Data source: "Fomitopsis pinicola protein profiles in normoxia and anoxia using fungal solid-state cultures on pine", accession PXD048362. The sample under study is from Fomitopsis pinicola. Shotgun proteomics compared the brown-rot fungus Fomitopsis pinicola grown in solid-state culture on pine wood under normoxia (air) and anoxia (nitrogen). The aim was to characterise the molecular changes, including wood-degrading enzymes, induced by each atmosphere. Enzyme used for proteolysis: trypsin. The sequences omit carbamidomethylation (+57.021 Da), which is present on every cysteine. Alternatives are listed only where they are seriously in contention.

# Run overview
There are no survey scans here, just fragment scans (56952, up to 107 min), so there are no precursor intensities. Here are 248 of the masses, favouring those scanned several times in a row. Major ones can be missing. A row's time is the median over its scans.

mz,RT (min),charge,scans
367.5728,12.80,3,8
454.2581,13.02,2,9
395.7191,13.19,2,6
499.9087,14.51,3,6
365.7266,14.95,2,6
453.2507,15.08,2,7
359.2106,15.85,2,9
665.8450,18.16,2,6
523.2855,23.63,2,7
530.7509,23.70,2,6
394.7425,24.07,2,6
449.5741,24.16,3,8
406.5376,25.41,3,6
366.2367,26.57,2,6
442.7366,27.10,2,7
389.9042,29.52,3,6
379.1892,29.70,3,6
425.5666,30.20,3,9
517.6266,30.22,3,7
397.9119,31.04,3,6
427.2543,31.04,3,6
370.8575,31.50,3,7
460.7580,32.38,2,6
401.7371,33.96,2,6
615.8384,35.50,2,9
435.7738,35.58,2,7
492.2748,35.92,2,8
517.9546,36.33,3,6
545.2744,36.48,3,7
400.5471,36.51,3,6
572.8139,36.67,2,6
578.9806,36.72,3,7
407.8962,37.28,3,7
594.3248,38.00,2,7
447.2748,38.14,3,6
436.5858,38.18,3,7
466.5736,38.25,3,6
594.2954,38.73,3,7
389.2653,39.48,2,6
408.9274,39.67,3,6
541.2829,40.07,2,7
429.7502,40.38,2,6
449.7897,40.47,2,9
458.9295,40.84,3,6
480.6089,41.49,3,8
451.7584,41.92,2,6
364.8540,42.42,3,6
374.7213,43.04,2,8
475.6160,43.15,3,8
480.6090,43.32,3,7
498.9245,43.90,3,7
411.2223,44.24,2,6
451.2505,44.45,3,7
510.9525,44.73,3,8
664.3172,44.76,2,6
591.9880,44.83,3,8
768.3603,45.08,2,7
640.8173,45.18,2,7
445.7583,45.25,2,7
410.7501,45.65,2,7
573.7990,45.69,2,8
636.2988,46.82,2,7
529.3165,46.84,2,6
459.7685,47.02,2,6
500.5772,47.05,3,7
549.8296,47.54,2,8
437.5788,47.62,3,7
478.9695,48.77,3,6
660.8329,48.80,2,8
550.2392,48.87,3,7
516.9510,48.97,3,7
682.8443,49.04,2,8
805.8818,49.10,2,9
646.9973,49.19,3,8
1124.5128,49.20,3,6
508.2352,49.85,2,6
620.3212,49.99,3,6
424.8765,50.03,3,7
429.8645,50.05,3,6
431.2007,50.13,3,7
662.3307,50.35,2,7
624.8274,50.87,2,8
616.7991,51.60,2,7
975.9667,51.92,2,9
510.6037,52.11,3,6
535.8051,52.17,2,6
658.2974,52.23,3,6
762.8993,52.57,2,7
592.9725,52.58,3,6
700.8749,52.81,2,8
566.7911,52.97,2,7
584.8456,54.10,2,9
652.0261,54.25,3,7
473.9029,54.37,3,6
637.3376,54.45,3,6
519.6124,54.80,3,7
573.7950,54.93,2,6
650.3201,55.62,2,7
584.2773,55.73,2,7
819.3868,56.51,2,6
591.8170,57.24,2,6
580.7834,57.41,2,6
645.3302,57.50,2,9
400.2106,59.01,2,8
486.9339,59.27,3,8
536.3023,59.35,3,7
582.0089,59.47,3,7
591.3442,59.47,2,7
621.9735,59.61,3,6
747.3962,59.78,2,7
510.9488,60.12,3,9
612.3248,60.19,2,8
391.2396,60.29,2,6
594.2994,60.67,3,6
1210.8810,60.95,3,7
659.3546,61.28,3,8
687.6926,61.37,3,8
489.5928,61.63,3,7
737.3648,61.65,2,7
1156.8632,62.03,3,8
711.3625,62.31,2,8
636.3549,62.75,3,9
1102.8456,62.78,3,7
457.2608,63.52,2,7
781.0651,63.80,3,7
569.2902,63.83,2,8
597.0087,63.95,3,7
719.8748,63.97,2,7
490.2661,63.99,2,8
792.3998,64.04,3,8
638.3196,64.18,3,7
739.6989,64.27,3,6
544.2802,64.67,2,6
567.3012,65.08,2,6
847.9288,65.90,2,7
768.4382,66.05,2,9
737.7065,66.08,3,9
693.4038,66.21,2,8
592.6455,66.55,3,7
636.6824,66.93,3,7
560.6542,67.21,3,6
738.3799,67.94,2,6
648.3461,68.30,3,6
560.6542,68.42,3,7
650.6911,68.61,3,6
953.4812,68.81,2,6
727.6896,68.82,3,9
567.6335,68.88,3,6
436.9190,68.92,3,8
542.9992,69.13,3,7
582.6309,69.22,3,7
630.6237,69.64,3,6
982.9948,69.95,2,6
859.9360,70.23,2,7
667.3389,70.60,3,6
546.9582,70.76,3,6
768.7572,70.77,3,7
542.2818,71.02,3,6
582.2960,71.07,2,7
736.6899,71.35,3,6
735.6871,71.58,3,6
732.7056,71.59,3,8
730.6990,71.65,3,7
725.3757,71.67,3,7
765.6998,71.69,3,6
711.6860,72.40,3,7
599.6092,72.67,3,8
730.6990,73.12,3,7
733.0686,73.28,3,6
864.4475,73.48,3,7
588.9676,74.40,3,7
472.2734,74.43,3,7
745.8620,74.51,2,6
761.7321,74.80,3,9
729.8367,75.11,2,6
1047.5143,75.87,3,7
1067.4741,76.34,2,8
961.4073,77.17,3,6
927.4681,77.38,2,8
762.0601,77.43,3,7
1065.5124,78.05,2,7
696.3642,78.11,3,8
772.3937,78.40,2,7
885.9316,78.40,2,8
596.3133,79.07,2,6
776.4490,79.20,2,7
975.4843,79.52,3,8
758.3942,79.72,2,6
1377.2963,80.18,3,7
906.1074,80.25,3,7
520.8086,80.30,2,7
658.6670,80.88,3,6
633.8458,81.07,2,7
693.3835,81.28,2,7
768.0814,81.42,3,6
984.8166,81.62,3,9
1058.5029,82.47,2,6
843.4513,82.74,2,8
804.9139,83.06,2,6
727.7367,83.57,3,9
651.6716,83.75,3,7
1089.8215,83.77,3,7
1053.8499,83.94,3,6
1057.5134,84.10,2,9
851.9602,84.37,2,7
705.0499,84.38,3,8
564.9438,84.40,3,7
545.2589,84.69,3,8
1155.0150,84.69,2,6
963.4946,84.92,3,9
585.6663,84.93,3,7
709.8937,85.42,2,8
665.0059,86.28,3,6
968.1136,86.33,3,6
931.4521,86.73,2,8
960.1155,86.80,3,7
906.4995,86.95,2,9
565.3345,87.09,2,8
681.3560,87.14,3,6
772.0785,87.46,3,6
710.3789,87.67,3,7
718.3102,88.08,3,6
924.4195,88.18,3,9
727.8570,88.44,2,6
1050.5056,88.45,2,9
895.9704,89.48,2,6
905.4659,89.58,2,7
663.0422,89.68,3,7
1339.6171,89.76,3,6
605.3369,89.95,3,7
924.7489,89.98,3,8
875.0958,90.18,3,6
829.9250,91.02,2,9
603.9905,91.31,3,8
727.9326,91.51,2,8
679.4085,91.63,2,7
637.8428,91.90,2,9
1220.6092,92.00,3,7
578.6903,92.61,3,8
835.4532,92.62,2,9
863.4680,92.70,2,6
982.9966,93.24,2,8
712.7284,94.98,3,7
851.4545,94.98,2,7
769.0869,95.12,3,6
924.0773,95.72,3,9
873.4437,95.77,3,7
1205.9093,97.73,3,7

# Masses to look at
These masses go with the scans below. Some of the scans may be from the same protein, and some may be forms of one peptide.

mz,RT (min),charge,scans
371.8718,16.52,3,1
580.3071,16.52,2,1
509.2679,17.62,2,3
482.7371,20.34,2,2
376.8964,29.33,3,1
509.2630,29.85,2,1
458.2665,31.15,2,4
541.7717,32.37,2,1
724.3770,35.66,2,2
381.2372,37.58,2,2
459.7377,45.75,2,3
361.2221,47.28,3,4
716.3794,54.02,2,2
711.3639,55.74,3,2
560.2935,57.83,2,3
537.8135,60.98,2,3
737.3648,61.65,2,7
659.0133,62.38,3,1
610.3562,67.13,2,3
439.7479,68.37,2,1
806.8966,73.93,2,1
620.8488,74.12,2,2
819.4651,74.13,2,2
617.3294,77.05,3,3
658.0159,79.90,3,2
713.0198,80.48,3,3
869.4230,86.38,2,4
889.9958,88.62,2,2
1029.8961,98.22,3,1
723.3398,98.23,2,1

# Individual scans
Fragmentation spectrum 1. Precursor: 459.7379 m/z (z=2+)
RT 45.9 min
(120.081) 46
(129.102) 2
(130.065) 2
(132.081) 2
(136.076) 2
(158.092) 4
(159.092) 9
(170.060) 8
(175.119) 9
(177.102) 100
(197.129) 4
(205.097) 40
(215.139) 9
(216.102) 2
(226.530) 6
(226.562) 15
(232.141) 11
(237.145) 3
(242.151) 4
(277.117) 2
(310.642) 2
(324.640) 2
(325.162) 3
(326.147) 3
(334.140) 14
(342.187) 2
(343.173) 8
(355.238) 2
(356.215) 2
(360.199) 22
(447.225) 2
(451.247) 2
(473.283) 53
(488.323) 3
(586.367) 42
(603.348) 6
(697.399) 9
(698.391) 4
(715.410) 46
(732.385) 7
Possible peptides:
1. WEDVLTR (prob. 90%)
Peak assignments: [(175.119, "y1"), (488.323, "y4"), (603.348, "y5"), (732.385, "y6"), (158.092, "y1-17"), (159.092, "imm W")]
Apparently also in the isolation window: GFEIIQGR (2+, m/z 460.25): b2 205.097, y2 232.141, b3 334.140, y3 360.199, b4 447.225, y4 473.283, y5 586.367, y6 715.410

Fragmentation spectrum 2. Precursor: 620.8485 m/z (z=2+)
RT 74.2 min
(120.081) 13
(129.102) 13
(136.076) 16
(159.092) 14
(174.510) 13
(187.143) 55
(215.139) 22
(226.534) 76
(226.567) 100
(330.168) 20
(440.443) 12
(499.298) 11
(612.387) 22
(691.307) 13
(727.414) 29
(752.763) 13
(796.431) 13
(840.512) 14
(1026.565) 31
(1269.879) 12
Possible peptides:
1. TLDAIDLINPR (prob. 99%)
Peak assignments: [(499.298, "y4"), (612.387, "y5"), (727.414, "y6"), (1026.565, "y9"), (215.139, "b2"), (330.168, "b3"), (187.143, "a2")]

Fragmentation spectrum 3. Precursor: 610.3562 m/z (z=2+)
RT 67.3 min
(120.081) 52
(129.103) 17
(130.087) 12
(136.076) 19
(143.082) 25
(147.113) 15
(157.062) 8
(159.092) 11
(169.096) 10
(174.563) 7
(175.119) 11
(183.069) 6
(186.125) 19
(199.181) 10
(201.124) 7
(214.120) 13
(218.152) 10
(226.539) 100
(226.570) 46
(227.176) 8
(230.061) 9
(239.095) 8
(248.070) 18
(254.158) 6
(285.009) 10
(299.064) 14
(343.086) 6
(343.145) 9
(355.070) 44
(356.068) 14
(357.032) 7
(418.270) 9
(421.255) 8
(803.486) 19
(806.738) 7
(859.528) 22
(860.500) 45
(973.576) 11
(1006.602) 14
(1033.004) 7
Possible peptides:
1. AAAFGTGLILSAK (prob. 99%)
Peak assignments: [(147.113, "y1"), (218.152, "y2"), (418.270, "y4"), (859.528, "y9"), (1006.602, "y10"), (143.082, "b2"), (214.120, "b3"), (129.103, "y1-18"), (130.087, "y1-17"), (201.124, "y2-17"), (421.255, "y9-18^2"), (186.125, "a3"), (120.081, "imm F")]

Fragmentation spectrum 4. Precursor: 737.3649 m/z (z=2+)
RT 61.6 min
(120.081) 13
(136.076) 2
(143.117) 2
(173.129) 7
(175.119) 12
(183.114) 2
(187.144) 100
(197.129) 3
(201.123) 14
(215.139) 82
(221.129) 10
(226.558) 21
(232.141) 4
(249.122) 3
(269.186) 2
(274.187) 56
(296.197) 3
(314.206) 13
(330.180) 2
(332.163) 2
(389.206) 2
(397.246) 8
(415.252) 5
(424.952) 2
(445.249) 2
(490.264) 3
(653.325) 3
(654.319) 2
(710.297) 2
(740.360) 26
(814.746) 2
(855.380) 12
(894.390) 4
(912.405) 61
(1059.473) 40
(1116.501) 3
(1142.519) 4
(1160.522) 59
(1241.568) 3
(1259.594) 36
Possible peptides:
1. TIVTFGDSYTDVR (prob. 99%)
Peak assignments: [(175.119, "y1"), (274.187, "y2"), (490.264, "y4"), (653.325, "y5"), (740.360, "y6"), (855.380, "y7"), (912.405, "y8"), (1059.473, "y9"), (1160.522, "y10"), (1259.594, "y11"), (215.139, "b2"), (314.206, "b3"), (415.252, "b4"), (894.390, "y8-18"), (1142.519, "y10-18"), (1241.568, "y11-18"), (197.129, "b2-18"), (296.197, "b3-18"), (397.246, "b4-18"), (187.144, "a2"), (173.129, "internal VT-28"), (183.114, "internal VT-18"), (201.123, "internal VT"), (221.129, "internal TF-28"), (249.122, "internal TF"), (120.081, "imm F"), (136.076, "imm Y")]

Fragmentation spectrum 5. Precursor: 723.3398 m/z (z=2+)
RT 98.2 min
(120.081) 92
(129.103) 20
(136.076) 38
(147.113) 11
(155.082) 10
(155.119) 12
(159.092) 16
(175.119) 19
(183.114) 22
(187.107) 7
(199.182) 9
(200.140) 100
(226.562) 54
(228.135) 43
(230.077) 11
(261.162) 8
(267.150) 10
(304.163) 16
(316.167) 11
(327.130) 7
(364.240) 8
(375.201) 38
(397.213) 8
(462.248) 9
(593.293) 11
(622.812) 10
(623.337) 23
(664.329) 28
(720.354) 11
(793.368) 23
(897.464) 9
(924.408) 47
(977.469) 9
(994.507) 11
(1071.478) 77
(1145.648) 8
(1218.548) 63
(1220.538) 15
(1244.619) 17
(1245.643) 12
Possible peptides:
1. NLFFMEAMWTR (prob. 99%)
Peak assignments: [(175.119, "y1"), (462.248, "y3"), (593.293, "y4"), (664.329, "y5"), (793.368, "y6"), (924.408, "y7"), (1071.478, "y8"), (1218.548, "y9"), (228.135, "b2"), (375.201, "b3"), (200.140, "a2"), (261.162, "internal LF"), (120.081, "imm F"), (159.092, "imm W")]

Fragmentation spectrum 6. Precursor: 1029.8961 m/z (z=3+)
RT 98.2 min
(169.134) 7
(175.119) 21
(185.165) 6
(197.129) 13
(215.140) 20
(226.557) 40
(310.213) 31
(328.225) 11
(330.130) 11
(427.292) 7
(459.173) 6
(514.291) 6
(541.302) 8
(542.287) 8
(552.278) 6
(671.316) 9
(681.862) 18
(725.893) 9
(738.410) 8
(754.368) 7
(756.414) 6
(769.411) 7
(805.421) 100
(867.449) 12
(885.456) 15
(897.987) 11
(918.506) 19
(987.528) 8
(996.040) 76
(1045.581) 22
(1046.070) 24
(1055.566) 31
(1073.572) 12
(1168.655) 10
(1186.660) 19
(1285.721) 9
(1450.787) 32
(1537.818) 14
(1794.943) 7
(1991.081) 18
Possible peptides:
1. LTIVEAEEIVPVGSLSPNAIHIPGVYVDR (prob. 99%)
Peak assignments: [(175.119, "y1"), (552.278, "y4"), (805.421, "y7"), (918.506, "y8"), (1055.566, "y9"), (1168.655, "y10"), (1450.787, "y13"), (725.893, "y13^2"), (1537.818, "y14"), (769.411, "y14^2"), (1794.943, "y17"), (897.987, "y17^2"), (1991.081, "y19"), (996.040, "y19^2"), (1045.581, "y20^2"), (215.140, "b2"), (328.225, "b3"), (427.292, "b4"), (756.414, "b7"), (885.456, "b8"), (987.528, "y19-17^2"), (197.129, "b2-18"), (310.213, "b3-18"), (738.410, "b7-18"), (867.449, "b8-18"), (330.130, "internal EAE"), (459.173, "internal EAEE"), (541.302, "internal PVGSLS")]

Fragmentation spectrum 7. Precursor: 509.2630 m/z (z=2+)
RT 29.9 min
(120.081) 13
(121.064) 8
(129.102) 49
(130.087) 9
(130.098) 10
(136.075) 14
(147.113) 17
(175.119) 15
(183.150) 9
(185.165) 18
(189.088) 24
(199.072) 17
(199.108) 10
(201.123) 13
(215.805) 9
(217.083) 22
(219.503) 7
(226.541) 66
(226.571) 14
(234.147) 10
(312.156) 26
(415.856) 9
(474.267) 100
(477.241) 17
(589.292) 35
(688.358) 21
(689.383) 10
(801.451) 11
Possible peptides:
1. DTLVDPTTR (prob. 99%)
Peak assignments: [(175.119, "y1"), (474.267, "y4"), (589.292, "y5"), (688.358, "y6"), (801.451, "y7"), (217.083, "b2"), (199.072, "b2-18"), (312.156, "b3-18"), (189.088, "a2"), (199.108, "internal PT")]

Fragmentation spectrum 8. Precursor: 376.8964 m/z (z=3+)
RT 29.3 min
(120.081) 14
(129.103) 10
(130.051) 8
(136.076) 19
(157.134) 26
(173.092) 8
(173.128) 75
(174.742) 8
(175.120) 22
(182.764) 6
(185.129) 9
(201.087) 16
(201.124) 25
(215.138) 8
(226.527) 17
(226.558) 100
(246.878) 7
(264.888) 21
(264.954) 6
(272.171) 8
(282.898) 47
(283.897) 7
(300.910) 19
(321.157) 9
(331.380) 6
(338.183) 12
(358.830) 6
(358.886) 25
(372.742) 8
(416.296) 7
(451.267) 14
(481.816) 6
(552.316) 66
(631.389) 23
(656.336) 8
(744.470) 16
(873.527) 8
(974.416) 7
Possible peptides:
1. ALAEISQLKR (prob. 99%)
Peak assignments: [(175.120, "y1"), (416.296, "y3"), (631.389, "y5"), (744.470, "y6"), (372.742, "y6^2"), (873.527, "y7"), (185.129, "b2"), (157.134, "a2")]

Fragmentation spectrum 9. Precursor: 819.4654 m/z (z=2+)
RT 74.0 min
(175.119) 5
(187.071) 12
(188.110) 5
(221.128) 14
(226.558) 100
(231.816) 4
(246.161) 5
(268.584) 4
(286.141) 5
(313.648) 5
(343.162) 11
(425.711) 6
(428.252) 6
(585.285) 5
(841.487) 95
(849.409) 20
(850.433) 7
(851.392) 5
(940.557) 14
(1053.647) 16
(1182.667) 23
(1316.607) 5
Possible peptides:
1. GEVGIELVPQGTLVAR (prob. 50%)
2. GEVGIEIVPQGTLVAR (prob. 50%)
The I/L forms fit the peaks equally well.
Peak assignments, taking the likeliest candidate: [(175.119, "y1"), (246.161, "y2"), (841.487, "y8"), (940.557, "y9"), (1053.647, "y10"), (1182.667, "y11"), (187.071, "b2"), (286.141, "b3"), (343.162, "b4"), (585.285, "b6")]

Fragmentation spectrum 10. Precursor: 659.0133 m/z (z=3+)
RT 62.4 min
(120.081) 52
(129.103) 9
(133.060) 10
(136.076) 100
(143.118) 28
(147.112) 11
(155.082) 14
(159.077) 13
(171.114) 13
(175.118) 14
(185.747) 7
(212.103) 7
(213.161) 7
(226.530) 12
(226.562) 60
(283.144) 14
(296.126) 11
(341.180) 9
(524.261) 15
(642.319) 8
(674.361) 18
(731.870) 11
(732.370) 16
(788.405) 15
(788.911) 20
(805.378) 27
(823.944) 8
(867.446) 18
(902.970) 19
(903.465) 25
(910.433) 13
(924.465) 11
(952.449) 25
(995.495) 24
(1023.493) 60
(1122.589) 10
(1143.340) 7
Possible peptides:
1. GIASALDASPRPFTLSSER (prob. 90%)
Peak assignments: [(175.118, "y1"), (674.361, "y12^2"), (731.870, "y13^2"), (788.405, "y14^2"), (823.944, "y15^2"), (867.446, "y16^2"), (902.970, "y17^2"), (171.114, "b2"), (143.118, "a2"), (120.081, "imm F"), (732.370, "y13^2 13C"), (788.911, "y14^2 13C"), (903.465, "y17^2 13C")]

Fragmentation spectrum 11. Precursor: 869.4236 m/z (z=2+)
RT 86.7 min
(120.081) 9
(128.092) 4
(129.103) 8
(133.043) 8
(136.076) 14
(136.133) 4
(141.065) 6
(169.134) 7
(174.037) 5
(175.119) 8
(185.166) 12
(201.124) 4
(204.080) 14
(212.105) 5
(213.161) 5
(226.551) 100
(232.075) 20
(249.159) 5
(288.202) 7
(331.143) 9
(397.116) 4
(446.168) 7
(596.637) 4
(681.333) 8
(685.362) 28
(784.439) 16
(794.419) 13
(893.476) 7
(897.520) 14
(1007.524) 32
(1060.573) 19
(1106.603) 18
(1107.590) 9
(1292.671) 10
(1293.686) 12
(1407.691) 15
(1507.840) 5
Possible peptides:
1. CAVDWVNVLYQSGAR (prob. 99%)
Peak assignments: [(175.119, "y1"), (681.333, "y6"), (794.419, "y7"), (893.476, "y8"), (1007.524, "y9"), (1106.603, "y10"), (1292.671, "y11"), (1407.691, "y12"), (232.075, "b2"), (331.143, "b3"), (446.168, "b4"), (133.043, "a1"), (204.080, "a2"), (136.076, "imm Y")]

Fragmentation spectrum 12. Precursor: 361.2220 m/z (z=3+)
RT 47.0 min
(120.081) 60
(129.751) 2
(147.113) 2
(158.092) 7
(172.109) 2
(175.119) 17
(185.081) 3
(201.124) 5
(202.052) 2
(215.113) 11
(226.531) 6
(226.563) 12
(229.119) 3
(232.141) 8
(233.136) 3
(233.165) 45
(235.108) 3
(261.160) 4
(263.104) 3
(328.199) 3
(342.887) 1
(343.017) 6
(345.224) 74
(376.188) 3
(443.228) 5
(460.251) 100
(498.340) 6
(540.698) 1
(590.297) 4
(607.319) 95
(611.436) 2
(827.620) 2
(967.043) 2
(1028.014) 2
Possible peptides: unassigned

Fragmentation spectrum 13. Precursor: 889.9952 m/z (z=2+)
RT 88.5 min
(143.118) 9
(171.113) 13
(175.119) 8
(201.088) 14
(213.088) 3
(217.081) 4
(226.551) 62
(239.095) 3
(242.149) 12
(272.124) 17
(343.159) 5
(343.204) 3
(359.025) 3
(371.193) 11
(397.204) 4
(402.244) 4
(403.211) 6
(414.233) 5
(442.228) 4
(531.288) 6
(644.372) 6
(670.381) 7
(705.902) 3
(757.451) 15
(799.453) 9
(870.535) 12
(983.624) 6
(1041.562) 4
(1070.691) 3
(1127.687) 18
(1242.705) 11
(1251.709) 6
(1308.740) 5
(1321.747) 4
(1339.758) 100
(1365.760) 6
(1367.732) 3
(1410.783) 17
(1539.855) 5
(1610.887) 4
Possible peptides:
1. AAISAGGPIELPSLVPMR (prob. 90%)
Peak assignments: [(175.119, "y1"), (403.211, "y3"), (799.453, "y7"), (1041.562, "y9"), (1251.709, "y11"), (1308.740, "y12"), (1365.760, "y13"), (343.204, "b4"), (414.233, "b5")]
Apparently also in the isolation window: AVAEAPDGSLILLENLR (2+, m/z 890.99): b2 171.113, b3 242.149, b4 371.193, y3 402.244, b5 442.228, y4 531.288, y5 644.372, y8 983.624, y10 1127.687, y11 1242.705, y12 1339.758, y15 1610.887

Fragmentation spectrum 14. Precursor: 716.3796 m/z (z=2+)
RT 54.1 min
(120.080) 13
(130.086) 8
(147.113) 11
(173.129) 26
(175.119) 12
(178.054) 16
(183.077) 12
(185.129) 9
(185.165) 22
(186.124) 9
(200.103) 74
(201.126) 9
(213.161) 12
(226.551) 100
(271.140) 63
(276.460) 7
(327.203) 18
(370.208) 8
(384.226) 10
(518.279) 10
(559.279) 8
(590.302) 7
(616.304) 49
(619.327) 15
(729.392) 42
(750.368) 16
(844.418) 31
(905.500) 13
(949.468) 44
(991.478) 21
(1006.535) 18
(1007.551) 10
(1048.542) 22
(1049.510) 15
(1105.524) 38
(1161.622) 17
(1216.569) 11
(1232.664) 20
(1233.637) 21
Possible peptides:
1. AQALVAQMTLEEK (prob. 85%)
2. AQALVAQMTIEEK (prob. 15%)
The I/L forms fit the peaks equally well.
Peak assignments, taking the likeliest candidate: [(147.113, "y1"), (518.279, "y4"), (619.327, "y5"), (750.368, "y6"), (949.468, "y8"), (1048.542, "y9"), (1161.622, "y10"), (1232.664, "y11"), (200.103, "b2"), (271.140, "b3"), (384.226, "b4"), (130.086, "y1-17"), (183.077, "b2-17")]
Apparently also in the isolation window: SLQNFDIGGPTER (2+, m/z 717.35): y1 175.119, y6 616.304, y7 729.392, y8 844.418, y10 1105.524

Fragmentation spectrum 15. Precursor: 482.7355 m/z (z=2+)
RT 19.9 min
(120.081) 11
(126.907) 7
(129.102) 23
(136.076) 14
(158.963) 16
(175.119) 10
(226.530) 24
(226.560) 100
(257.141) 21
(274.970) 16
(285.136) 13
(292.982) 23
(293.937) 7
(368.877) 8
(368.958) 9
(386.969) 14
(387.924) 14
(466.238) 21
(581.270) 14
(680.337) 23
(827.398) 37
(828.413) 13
Possible peptides:
1. HFVDAYGR (prob. 99%)
Peak assignments: [(175.119, "y1"), (466.238, "y4"), (581.270, "y5"), (680.337, "y6"), (827.398, "y7"), (285.136, "b2"), (257.141, "a2"), (120.081, "imm F"), (136.076, "imm Y")]

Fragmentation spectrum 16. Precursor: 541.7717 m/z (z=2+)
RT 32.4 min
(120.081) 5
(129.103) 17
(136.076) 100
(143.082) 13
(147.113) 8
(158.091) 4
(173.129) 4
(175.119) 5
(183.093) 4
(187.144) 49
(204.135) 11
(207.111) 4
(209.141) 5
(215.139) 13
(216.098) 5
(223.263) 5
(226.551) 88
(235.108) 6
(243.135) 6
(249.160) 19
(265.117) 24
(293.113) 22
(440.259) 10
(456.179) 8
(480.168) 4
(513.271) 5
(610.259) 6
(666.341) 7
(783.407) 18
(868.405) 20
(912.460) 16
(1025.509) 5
Possible peptides: no confident match

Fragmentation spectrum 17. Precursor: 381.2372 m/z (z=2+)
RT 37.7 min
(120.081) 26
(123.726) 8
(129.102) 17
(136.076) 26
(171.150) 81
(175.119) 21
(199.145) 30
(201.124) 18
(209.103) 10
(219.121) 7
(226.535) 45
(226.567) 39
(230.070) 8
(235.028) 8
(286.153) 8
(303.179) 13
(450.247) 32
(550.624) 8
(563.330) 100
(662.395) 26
Possible peptides:
1. VVAFVAR (prob. 40%)
Peak assignments: [(175.119, "y1"), (563.330, "y5"), (662.395, "y6"), (199.145, "b2"), (171.150, "a2"), (120.081, "imm F")]

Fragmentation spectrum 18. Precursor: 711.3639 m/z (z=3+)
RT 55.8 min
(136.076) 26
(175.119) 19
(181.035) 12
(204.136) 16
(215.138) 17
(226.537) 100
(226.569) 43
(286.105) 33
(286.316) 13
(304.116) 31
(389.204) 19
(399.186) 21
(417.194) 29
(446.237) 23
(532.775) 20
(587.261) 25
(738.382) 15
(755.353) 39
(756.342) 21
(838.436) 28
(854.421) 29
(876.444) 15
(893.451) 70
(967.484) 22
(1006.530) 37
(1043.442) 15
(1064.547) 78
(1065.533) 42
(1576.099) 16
Possible peptides:
1. AHASGYPAVLTPTGAYTAVER (prob. 90%)
Peak assignments: [(175.119, "y1"), (738.382, "y6"), (967.484, "y9"), (1064.547, "y10"), (532.775, "y10^2"), (587.261, "b6"), (755.353, "b8"), (854.421, "b9"), (136.076, "imm Y")]

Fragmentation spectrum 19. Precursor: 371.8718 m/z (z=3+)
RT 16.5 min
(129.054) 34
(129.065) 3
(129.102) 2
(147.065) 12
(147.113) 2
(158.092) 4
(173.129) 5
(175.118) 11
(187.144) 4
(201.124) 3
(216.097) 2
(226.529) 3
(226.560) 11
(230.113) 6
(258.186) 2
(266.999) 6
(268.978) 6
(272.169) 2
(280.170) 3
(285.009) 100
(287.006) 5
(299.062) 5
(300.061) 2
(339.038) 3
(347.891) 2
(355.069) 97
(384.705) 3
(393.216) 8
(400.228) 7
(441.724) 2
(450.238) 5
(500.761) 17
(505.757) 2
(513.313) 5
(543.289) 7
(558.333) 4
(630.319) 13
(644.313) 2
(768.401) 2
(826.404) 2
Possible peptides:
1. ITNPELRDR (prob. 90%)
Peak assignments: [(175.118, "y1"), (280.170, "y4^2"), (393.216, "y6^2"), (450.238, "y7^2"), (500.761, "y8^2"), (158.092, "y1-17"), (768.401, "y6-17"), (384.705, "y6-17^2"), (441.724, "y7-17^2"), (187.144, "a2")]

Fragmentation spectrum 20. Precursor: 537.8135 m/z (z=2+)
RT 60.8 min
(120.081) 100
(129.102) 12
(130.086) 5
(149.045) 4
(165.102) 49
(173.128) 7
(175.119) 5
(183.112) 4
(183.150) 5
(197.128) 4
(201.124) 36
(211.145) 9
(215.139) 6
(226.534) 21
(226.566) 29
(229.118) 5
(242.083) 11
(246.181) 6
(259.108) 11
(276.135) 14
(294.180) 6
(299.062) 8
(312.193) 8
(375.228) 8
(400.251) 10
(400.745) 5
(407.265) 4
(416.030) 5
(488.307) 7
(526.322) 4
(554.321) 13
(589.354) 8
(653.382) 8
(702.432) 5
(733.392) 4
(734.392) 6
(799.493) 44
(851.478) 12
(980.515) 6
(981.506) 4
Possible peptides:
1. FQPLTLEVK (prob. 99%)
Peak assignments: [(246.181, "y2"), (375.228, "y3"), (488.307, "y4"), (589.354, "y5"), (702.432, "y6"), (799.493, "y7"), (400.251, "y7^2"), (276.135, "b2"), (129.102, "y1-18"), (130.086, "y1-17"), (259.108, "b2-17"), (183.150, "internal PL-28"), (197.128, "internal LT-18"), (201.124, "internal EV-28"), (211.145, "internal PL"), (215.139, "internal LT"), (229.118, "internal EV"), (294.180, "internal PLT-18"), (312.193, "internal PLT"), (554.321, "internal PLTLE"), (120.081, "imm F")]

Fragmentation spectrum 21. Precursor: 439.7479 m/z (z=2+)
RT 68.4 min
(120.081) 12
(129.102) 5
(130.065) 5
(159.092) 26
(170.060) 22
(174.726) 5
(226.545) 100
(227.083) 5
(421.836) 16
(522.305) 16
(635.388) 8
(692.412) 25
Possible peptides:
1. WGLTFVR (prob. 99%)
Peak assignments: [(522.305, "y4"), (635.388, "y5"), (692.412, "y6"), (120.081, "imm F"), (159.092, "imm W")]

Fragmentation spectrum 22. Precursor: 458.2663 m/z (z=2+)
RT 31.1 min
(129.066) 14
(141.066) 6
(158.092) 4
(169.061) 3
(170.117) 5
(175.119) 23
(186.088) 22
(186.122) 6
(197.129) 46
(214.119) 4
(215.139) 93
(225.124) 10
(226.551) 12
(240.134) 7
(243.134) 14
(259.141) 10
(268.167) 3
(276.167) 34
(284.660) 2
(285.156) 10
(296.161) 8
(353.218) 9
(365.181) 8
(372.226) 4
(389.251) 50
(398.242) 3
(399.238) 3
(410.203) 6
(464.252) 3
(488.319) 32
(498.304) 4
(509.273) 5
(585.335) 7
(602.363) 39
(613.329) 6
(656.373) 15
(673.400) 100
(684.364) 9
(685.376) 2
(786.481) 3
Possible peptides:
1. EIANVITR (prob. 99%)
Peak assignments: [(175.119, "y1"), (276.167, "y2"), (389.251, "y3"), (488.319, "y4"), (602.363, "y5"), (673.400, "y6"), (786.481, "y7"), (243.134, "b2"), (158.092, "y1-17"), (259.141, "y2-17"), (372.226, "y3-17"), (585.335, "y5-17"), (656.373, "y6-17"), (225.124, "b2-18"), (296.161, "b3-18"), (410.203, "b4-18"), (509.273, "b5-18"), (215.139, "a2"), (186.088, "internal AN"), (186.122, "internal NV-28"), (214.119, "internal NV"), (285.156, "internal ANV"), (398.242, "internal IANV")]

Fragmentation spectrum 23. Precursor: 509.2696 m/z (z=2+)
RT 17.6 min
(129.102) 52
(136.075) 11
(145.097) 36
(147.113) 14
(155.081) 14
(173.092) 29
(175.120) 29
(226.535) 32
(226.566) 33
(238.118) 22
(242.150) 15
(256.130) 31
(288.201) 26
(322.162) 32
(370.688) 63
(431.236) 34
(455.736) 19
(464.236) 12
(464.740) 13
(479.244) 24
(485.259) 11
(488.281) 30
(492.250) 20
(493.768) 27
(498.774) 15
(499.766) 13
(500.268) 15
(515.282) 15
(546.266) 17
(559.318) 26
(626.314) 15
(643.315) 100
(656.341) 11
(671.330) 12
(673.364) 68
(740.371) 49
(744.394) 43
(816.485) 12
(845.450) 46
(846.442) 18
Possible peptides:
1. ATTANAAELR (prob. 99%)
Peak assignments: [(175.120, "y1"), (288.201, "y2"), (488.281, "y4"), (559.318, "y5"), (673.364, "y6"), (744.394, "y7"), (845.450, "y8"), (173.092, "b2"), (656.341, "y6-17"), (464.740, "y9-18^2"), (155.081, "b2-18"), (256.130, "b3-18"), (145.097, "a2"), (500.268, "prec-18^2")]

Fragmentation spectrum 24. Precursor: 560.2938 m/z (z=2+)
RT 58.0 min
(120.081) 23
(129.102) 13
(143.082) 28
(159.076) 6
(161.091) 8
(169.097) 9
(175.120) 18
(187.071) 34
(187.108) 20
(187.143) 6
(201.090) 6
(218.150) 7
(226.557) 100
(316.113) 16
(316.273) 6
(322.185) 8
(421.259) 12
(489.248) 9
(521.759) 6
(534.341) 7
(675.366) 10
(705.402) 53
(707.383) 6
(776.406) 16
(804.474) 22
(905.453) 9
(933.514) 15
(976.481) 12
Possible peptides:
1. ADEVGNLVFR (prob. 99%)
Peak assignments: [(175.120, "y1"), (322.185, "y2"), (421.259, "y3"), (534.341, "y4"), (705.402, "y6"), (804.474, "y7"), (933.514, "y8"), (187.071, "b2"), (316.113, "b3"), (159.076, "a2"), (120.081, "imm F")]

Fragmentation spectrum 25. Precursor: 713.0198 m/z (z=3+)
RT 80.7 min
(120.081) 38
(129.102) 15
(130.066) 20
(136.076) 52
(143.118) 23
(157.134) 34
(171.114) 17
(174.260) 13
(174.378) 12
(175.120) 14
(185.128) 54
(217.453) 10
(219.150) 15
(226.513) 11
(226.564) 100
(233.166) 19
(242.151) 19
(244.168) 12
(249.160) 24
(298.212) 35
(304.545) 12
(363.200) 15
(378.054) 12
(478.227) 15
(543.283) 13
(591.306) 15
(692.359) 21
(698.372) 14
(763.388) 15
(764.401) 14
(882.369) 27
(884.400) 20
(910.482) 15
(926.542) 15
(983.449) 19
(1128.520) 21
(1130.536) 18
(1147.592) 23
Possible peptides:
1. AVAYTAIYEGTSFATLDSTR (prob. 90%)
Peak assignments: [(175.120, "y1"), (363.200, "y3"), (478.227, "y4"), (591.306, "y5"), (692.359, "y6"), (763.388, "y7"), (171.114, "b2"), (242.151, "b3"), (143.118, "a2"), (120.081, "imm F"), (136.076, "imm Y")]

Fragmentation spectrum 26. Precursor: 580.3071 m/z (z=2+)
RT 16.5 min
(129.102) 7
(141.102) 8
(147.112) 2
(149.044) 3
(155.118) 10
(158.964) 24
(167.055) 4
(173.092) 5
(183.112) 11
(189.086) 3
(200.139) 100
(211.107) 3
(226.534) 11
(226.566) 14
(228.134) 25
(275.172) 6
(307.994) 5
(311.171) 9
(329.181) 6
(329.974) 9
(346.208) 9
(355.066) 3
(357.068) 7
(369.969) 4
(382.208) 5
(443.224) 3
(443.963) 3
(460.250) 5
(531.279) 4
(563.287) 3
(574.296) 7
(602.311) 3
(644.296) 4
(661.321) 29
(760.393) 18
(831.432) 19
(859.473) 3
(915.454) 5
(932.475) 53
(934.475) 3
Possible peptides:
1. NITAVSNNAGAK (prob. 99%)
Peak assignments: [(147.112, "y1"), (275.172, "y3"), (346.208, "y4"), (460.250, "y5"), (574.296, "y6"), (661.321, "y7"), (760.393, "y8"), (831.432, "y9"), (932.475, "y10"), (228.134, "b2"), (329.181, "b3"), (129.102, "y1-18"), (443.224, "y5-17"), (644.296, "y7-17"), (915.454, "y10-17"), (211.107, "b2-17"), (311.171, "b3-18"), (382.208, "b4-18"), (200.139, "a2"), (173.092, "internal TA")]

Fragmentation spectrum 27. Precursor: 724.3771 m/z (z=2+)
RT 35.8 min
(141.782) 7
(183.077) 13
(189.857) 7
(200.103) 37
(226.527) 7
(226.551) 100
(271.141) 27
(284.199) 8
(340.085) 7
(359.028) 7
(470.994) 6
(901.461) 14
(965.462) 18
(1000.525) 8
Relative to scan 14, this peptide measures about 16.00 Da heavier. Recurring here: that scan's b2 and b3. Shifted by that mass: scan 14's y8 to 965.462.
Possible peptides:
1. AQALVAQM(ox)TLEEK (prob. 75%)
2. AQALVAQM(ox)TIEEK (prob. 15%)
The I/L forms fit the peaks equally well.
Peak assignments, taking the likeliest candidate: [(965.462, "y8"), (200.103, "b2"), (271.141, "b3"), (901.461, "y8-64"), (1000.525, "y9-64"), (183.077, "b2-17"), (284.199, "internal ALV")]

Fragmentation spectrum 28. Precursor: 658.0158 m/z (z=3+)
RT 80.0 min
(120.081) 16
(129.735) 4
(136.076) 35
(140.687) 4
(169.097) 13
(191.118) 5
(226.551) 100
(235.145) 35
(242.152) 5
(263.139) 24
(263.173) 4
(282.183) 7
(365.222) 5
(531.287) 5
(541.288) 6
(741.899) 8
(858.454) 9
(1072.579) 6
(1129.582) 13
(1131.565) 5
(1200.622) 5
Possible peptides:
1. YVVEPALAGDVAFVHAWK (prob. 90%)
Peak assignments: [(541.288, "y4"), (858.454, "y7"), (1129.582, "y10"), (1200.622, "y11"), (263.139, "b2"), (235.145, "a2"), (169.097, "internal PA"), (242.152, "internal LAG"), (282.183, "internal PAL"), (120.081, "imm F"), (136.076, "imm Y")]

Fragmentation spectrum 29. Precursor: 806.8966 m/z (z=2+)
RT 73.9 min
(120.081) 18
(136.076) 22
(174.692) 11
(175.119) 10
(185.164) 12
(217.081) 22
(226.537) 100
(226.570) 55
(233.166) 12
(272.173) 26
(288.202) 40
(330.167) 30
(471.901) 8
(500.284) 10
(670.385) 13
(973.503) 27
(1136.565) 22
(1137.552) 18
Possible peptides:
1. TDLFYSTDVAPDIR (prob. 99%)
Peak assignments: [(175.119, "y1"), (288.202, "y2"), (500.284, "y4"), (670.385, "y6"), (973.503, "y9"), (1136.565, "y10"), (217.081, "b2"), (330.167, "b3"), (120.081, "imm F"), (136.076, "imm Y")]

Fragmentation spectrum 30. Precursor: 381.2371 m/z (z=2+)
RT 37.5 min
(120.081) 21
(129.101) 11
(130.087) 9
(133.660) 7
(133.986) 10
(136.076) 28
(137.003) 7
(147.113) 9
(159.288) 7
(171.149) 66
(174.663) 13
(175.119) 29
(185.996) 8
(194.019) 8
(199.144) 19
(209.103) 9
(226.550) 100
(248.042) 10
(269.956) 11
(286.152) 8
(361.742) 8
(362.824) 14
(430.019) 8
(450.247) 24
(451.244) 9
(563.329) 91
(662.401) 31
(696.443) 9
Possible peptides:
1. VVAFVAR (prob. 30%)
Peak assignments: [(175.119, "y1"), (563.329, "y5"), (662.401, "y6"), (199.144, "b2"), (171.149, "a2"), (120.081, "imm F")]

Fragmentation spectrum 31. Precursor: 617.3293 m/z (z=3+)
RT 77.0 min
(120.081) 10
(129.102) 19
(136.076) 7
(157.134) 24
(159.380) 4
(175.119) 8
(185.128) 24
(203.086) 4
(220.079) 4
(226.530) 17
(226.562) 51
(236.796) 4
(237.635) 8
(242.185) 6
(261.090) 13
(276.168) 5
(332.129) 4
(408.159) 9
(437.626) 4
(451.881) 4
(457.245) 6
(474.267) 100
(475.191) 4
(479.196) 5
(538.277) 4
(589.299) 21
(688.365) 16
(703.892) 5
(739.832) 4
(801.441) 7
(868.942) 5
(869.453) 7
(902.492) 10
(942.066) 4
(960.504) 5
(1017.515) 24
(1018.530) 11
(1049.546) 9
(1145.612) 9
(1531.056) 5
Against scan 7, the neutral mass is about 832.45 Da heavier. The peaks in common include that scan's y1, y4, y5, y6 and y7. Moved by the same mass: scan 7's b2 to 1049.546 (b9 here).
Possible peptides:
1. IAMEFLKDTLVDPTTR (prob. 99%)
Peak assignments: [(175.119, "y1"), (276.168, "y2"), (474.267, "y4"), (237.635, "y4^2"), (589.299, "y5"), (688.365, "y6"), (801.441, "y7"), (902.492, "y8"), (1017.515, "y9"), (1145.612, "y10"), (868.942, "y15^2"), (185.128, "b2"), (1049.546, "b9"), (457.245, "y4-17"), (157.134, "a2"), (203.086, "internal AM"), (242.185, "internal LK"), (261.090, "internal ME"), (332.129, "internal AME"), (408.159, "internal MEF"), (479.196, "internal AMEF"), (120.081, "imm F")]

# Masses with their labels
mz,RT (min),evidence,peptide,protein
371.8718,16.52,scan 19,ITNPELRDR,AMP-dependent synthetase/ligase domain-containing protein (S8FPD4)
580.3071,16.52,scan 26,NITAVSNNAGAK,Succinyl-CoA:3-ketoacid-coenzyme A transferase (S8EPL1)
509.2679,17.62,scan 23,ATTANAAELR,"D-xylose 1-dehydrogenase (NADP(+), D-xylono-1,5-lactone-forming) (S8E6W1)"
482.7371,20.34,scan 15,HFVDAYGR,Glycoside hydrolase family 5 C-terminal domain-containing protein (S8FUX8)
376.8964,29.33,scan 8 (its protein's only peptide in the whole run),ALAEISQLKR,Nuclear segregation protein Bfr1 (S8DRR0) (rests on one peptide)
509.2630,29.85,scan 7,DTLVDPTTR,"D-xylose 1-dehydrogenase (NADP(+), D-xylono-1,5-lactone-forming) (S8E6W1)"
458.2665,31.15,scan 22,EIANVITR,Carbohydrate esterase family 16 protein (S8DSM8)
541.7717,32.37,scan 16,unlabelled,-
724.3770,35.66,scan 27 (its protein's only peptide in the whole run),AQALVAQM(ox)TLEEK (I or L uncertain),Probable beta-glucosidase G (A0A165PLN2) (rests on one peptide)
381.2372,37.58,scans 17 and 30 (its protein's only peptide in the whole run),VVAFVAR (only a guess),"Zn(2)-C6 fungal-type domain-containing protein (A0A165RNT2), if the peptide is right (rests on one peptide)"
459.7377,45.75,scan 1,WEDVLTR,AMP-dependent synthetase/ligase domain-containing protein (S8FPD4)
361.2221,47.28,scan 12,unlabelled,-
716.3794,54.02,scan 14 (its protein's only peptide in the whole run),AQALVAQMTLEEK,Probable beta-glucosidase G (A0A165PLN2) (rests on one peptide)
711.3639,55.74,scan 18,AHASGYPAVLTPTGAYTAVER,Succinyl-CoA:3-ketoacid-coenzyme A transferase (S8EPL1)
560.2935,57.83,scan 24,ADEVGNLVFR,Succinyl-CoA:3-ketoacid-coenzyme A transferase (S8EPL1)
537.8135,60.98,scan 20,FQPLTLEVK,"D-xylose 1-dehydrogenase (NADP(+), D-xylono-1,5-lactone-forming) (S8E6W1)"
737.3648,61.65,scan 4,TIVTFGDSYTDVR,Carbohydrate esterase family 16 protein (S8DSM8)
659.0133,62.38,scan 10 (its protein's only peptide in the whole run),GIASALDASPRPFTLSSER,Nucleoside phosphorylase domain-containing protein (S8DXI0) (rests on one peptide)
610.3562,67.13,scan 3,AAAFGTGLILSAK,AMP-dependent synthetase/ligase domain-containing protein (S8FPD4)
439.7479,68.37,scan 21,WGLTFVR,Glycoside hydrolase family 5 C-terminal domain-containing protein (S8FUX8)
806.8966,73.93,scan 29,TDLFYSTDVAPDIR,PSP1 C-terminal domain-containing protein (S8FDN2)
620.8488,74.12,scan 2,TLDAIDLINPR,methionine--tRNA ligase (S8F2C8)
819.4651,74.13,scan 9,GEVGIELVPQGTLVAR (I or L uncertain),Succinyl-CoA:3-ketoacid-coenzyme A transferase (S8EPL1)
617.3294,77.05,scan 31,IAMEFLKDTLVDPTTR,"D-xylose 1-dehydrogenase (NADP(+), D-xylono-1,5-lactone-forming) (S8E6W1)"
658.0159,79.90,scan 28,YVVEPALAGDVAFVHAWK,Succinyl-CoA:3-ketoacid-coenzyme A transferase (S8EPL1)
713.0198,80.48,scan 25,AVAYTAIYEGTSFATLDSTR,AMP-dependent synthetase/ligase domain-containing protein (S8FPD4)
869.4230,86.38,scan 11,CAVDWVNVLYQSGAR,Carbohydrate esterase family 16 protein (S8DSM8)
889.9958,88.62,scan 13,AAISAGGPIELPSLVPMR,AMP-dependent synthetase/ligase domain-containing protein (S8FPD4)
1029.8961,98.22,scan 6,LTIVEAEEIVPVGSLSPNAIHIPGVYVDR,Succinyl-CoA:3-ketoacid-coenzyme A transferase (S8EPL1)
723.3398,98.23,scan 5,NLFFMEAMWTR,"D-xylose 1-dehydrogenase (NADP(+), D-xylono-1,5-lactone-forming) (S8E6W1)"

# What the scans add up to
- Scans 1, 3, 13, 19 and 25: 5 peptides of AMP-dependent synthetase/ligase domain-containing protein (FOMPIDRAFT_1023925, S8FPD4, Fomitopsis schrenkii). These scans cover residues 100-121, 222-228, 304-323 and 429-446 of its 581 residues.
- Scans 4, 11 and 22: 3 peptides of Carbohydrate esterase family 16 protein (FOMPIDRAFT_58292, S8DSM8, Fomitopsis schrenkii). These scans cover residues 32-44, 146-160 and 305-312 of its 322 residues.
- Scans 5, 7, 20, 23 and 31: 5 peptides of D-xylose 1-dehydrogenase (NADP(+), D-xylono-1,5-lactone-forming) (FOMPIDRAFT_160703, S8E6W1, Fomitopsis schrenkii). These scans cover residues 19-34, 115-124 and 134-153 of its 371 residues.
- Scans 6, 9, 18, 24, 26 and 28: 6 peptides of Succinyl-CoA:3-ketoacid-coenzyme A transferase (FOMPIDRAFT_158854, S8EPL1, Fomitopsis schrenkii). These scans cover residues 87-98, 132-147, 150-170, 203-230 and 246-274 of its 527 residues.
- Scans 15 and 21: 2 peptides of Glycoside hydrolase family 5 C-terminal domain-containing protein (FOMPIDRAFT_151051, S8FUX8, Fomitopsis schrenkii). These scans cover residues 66-73 and 126-132 of its 787 residues.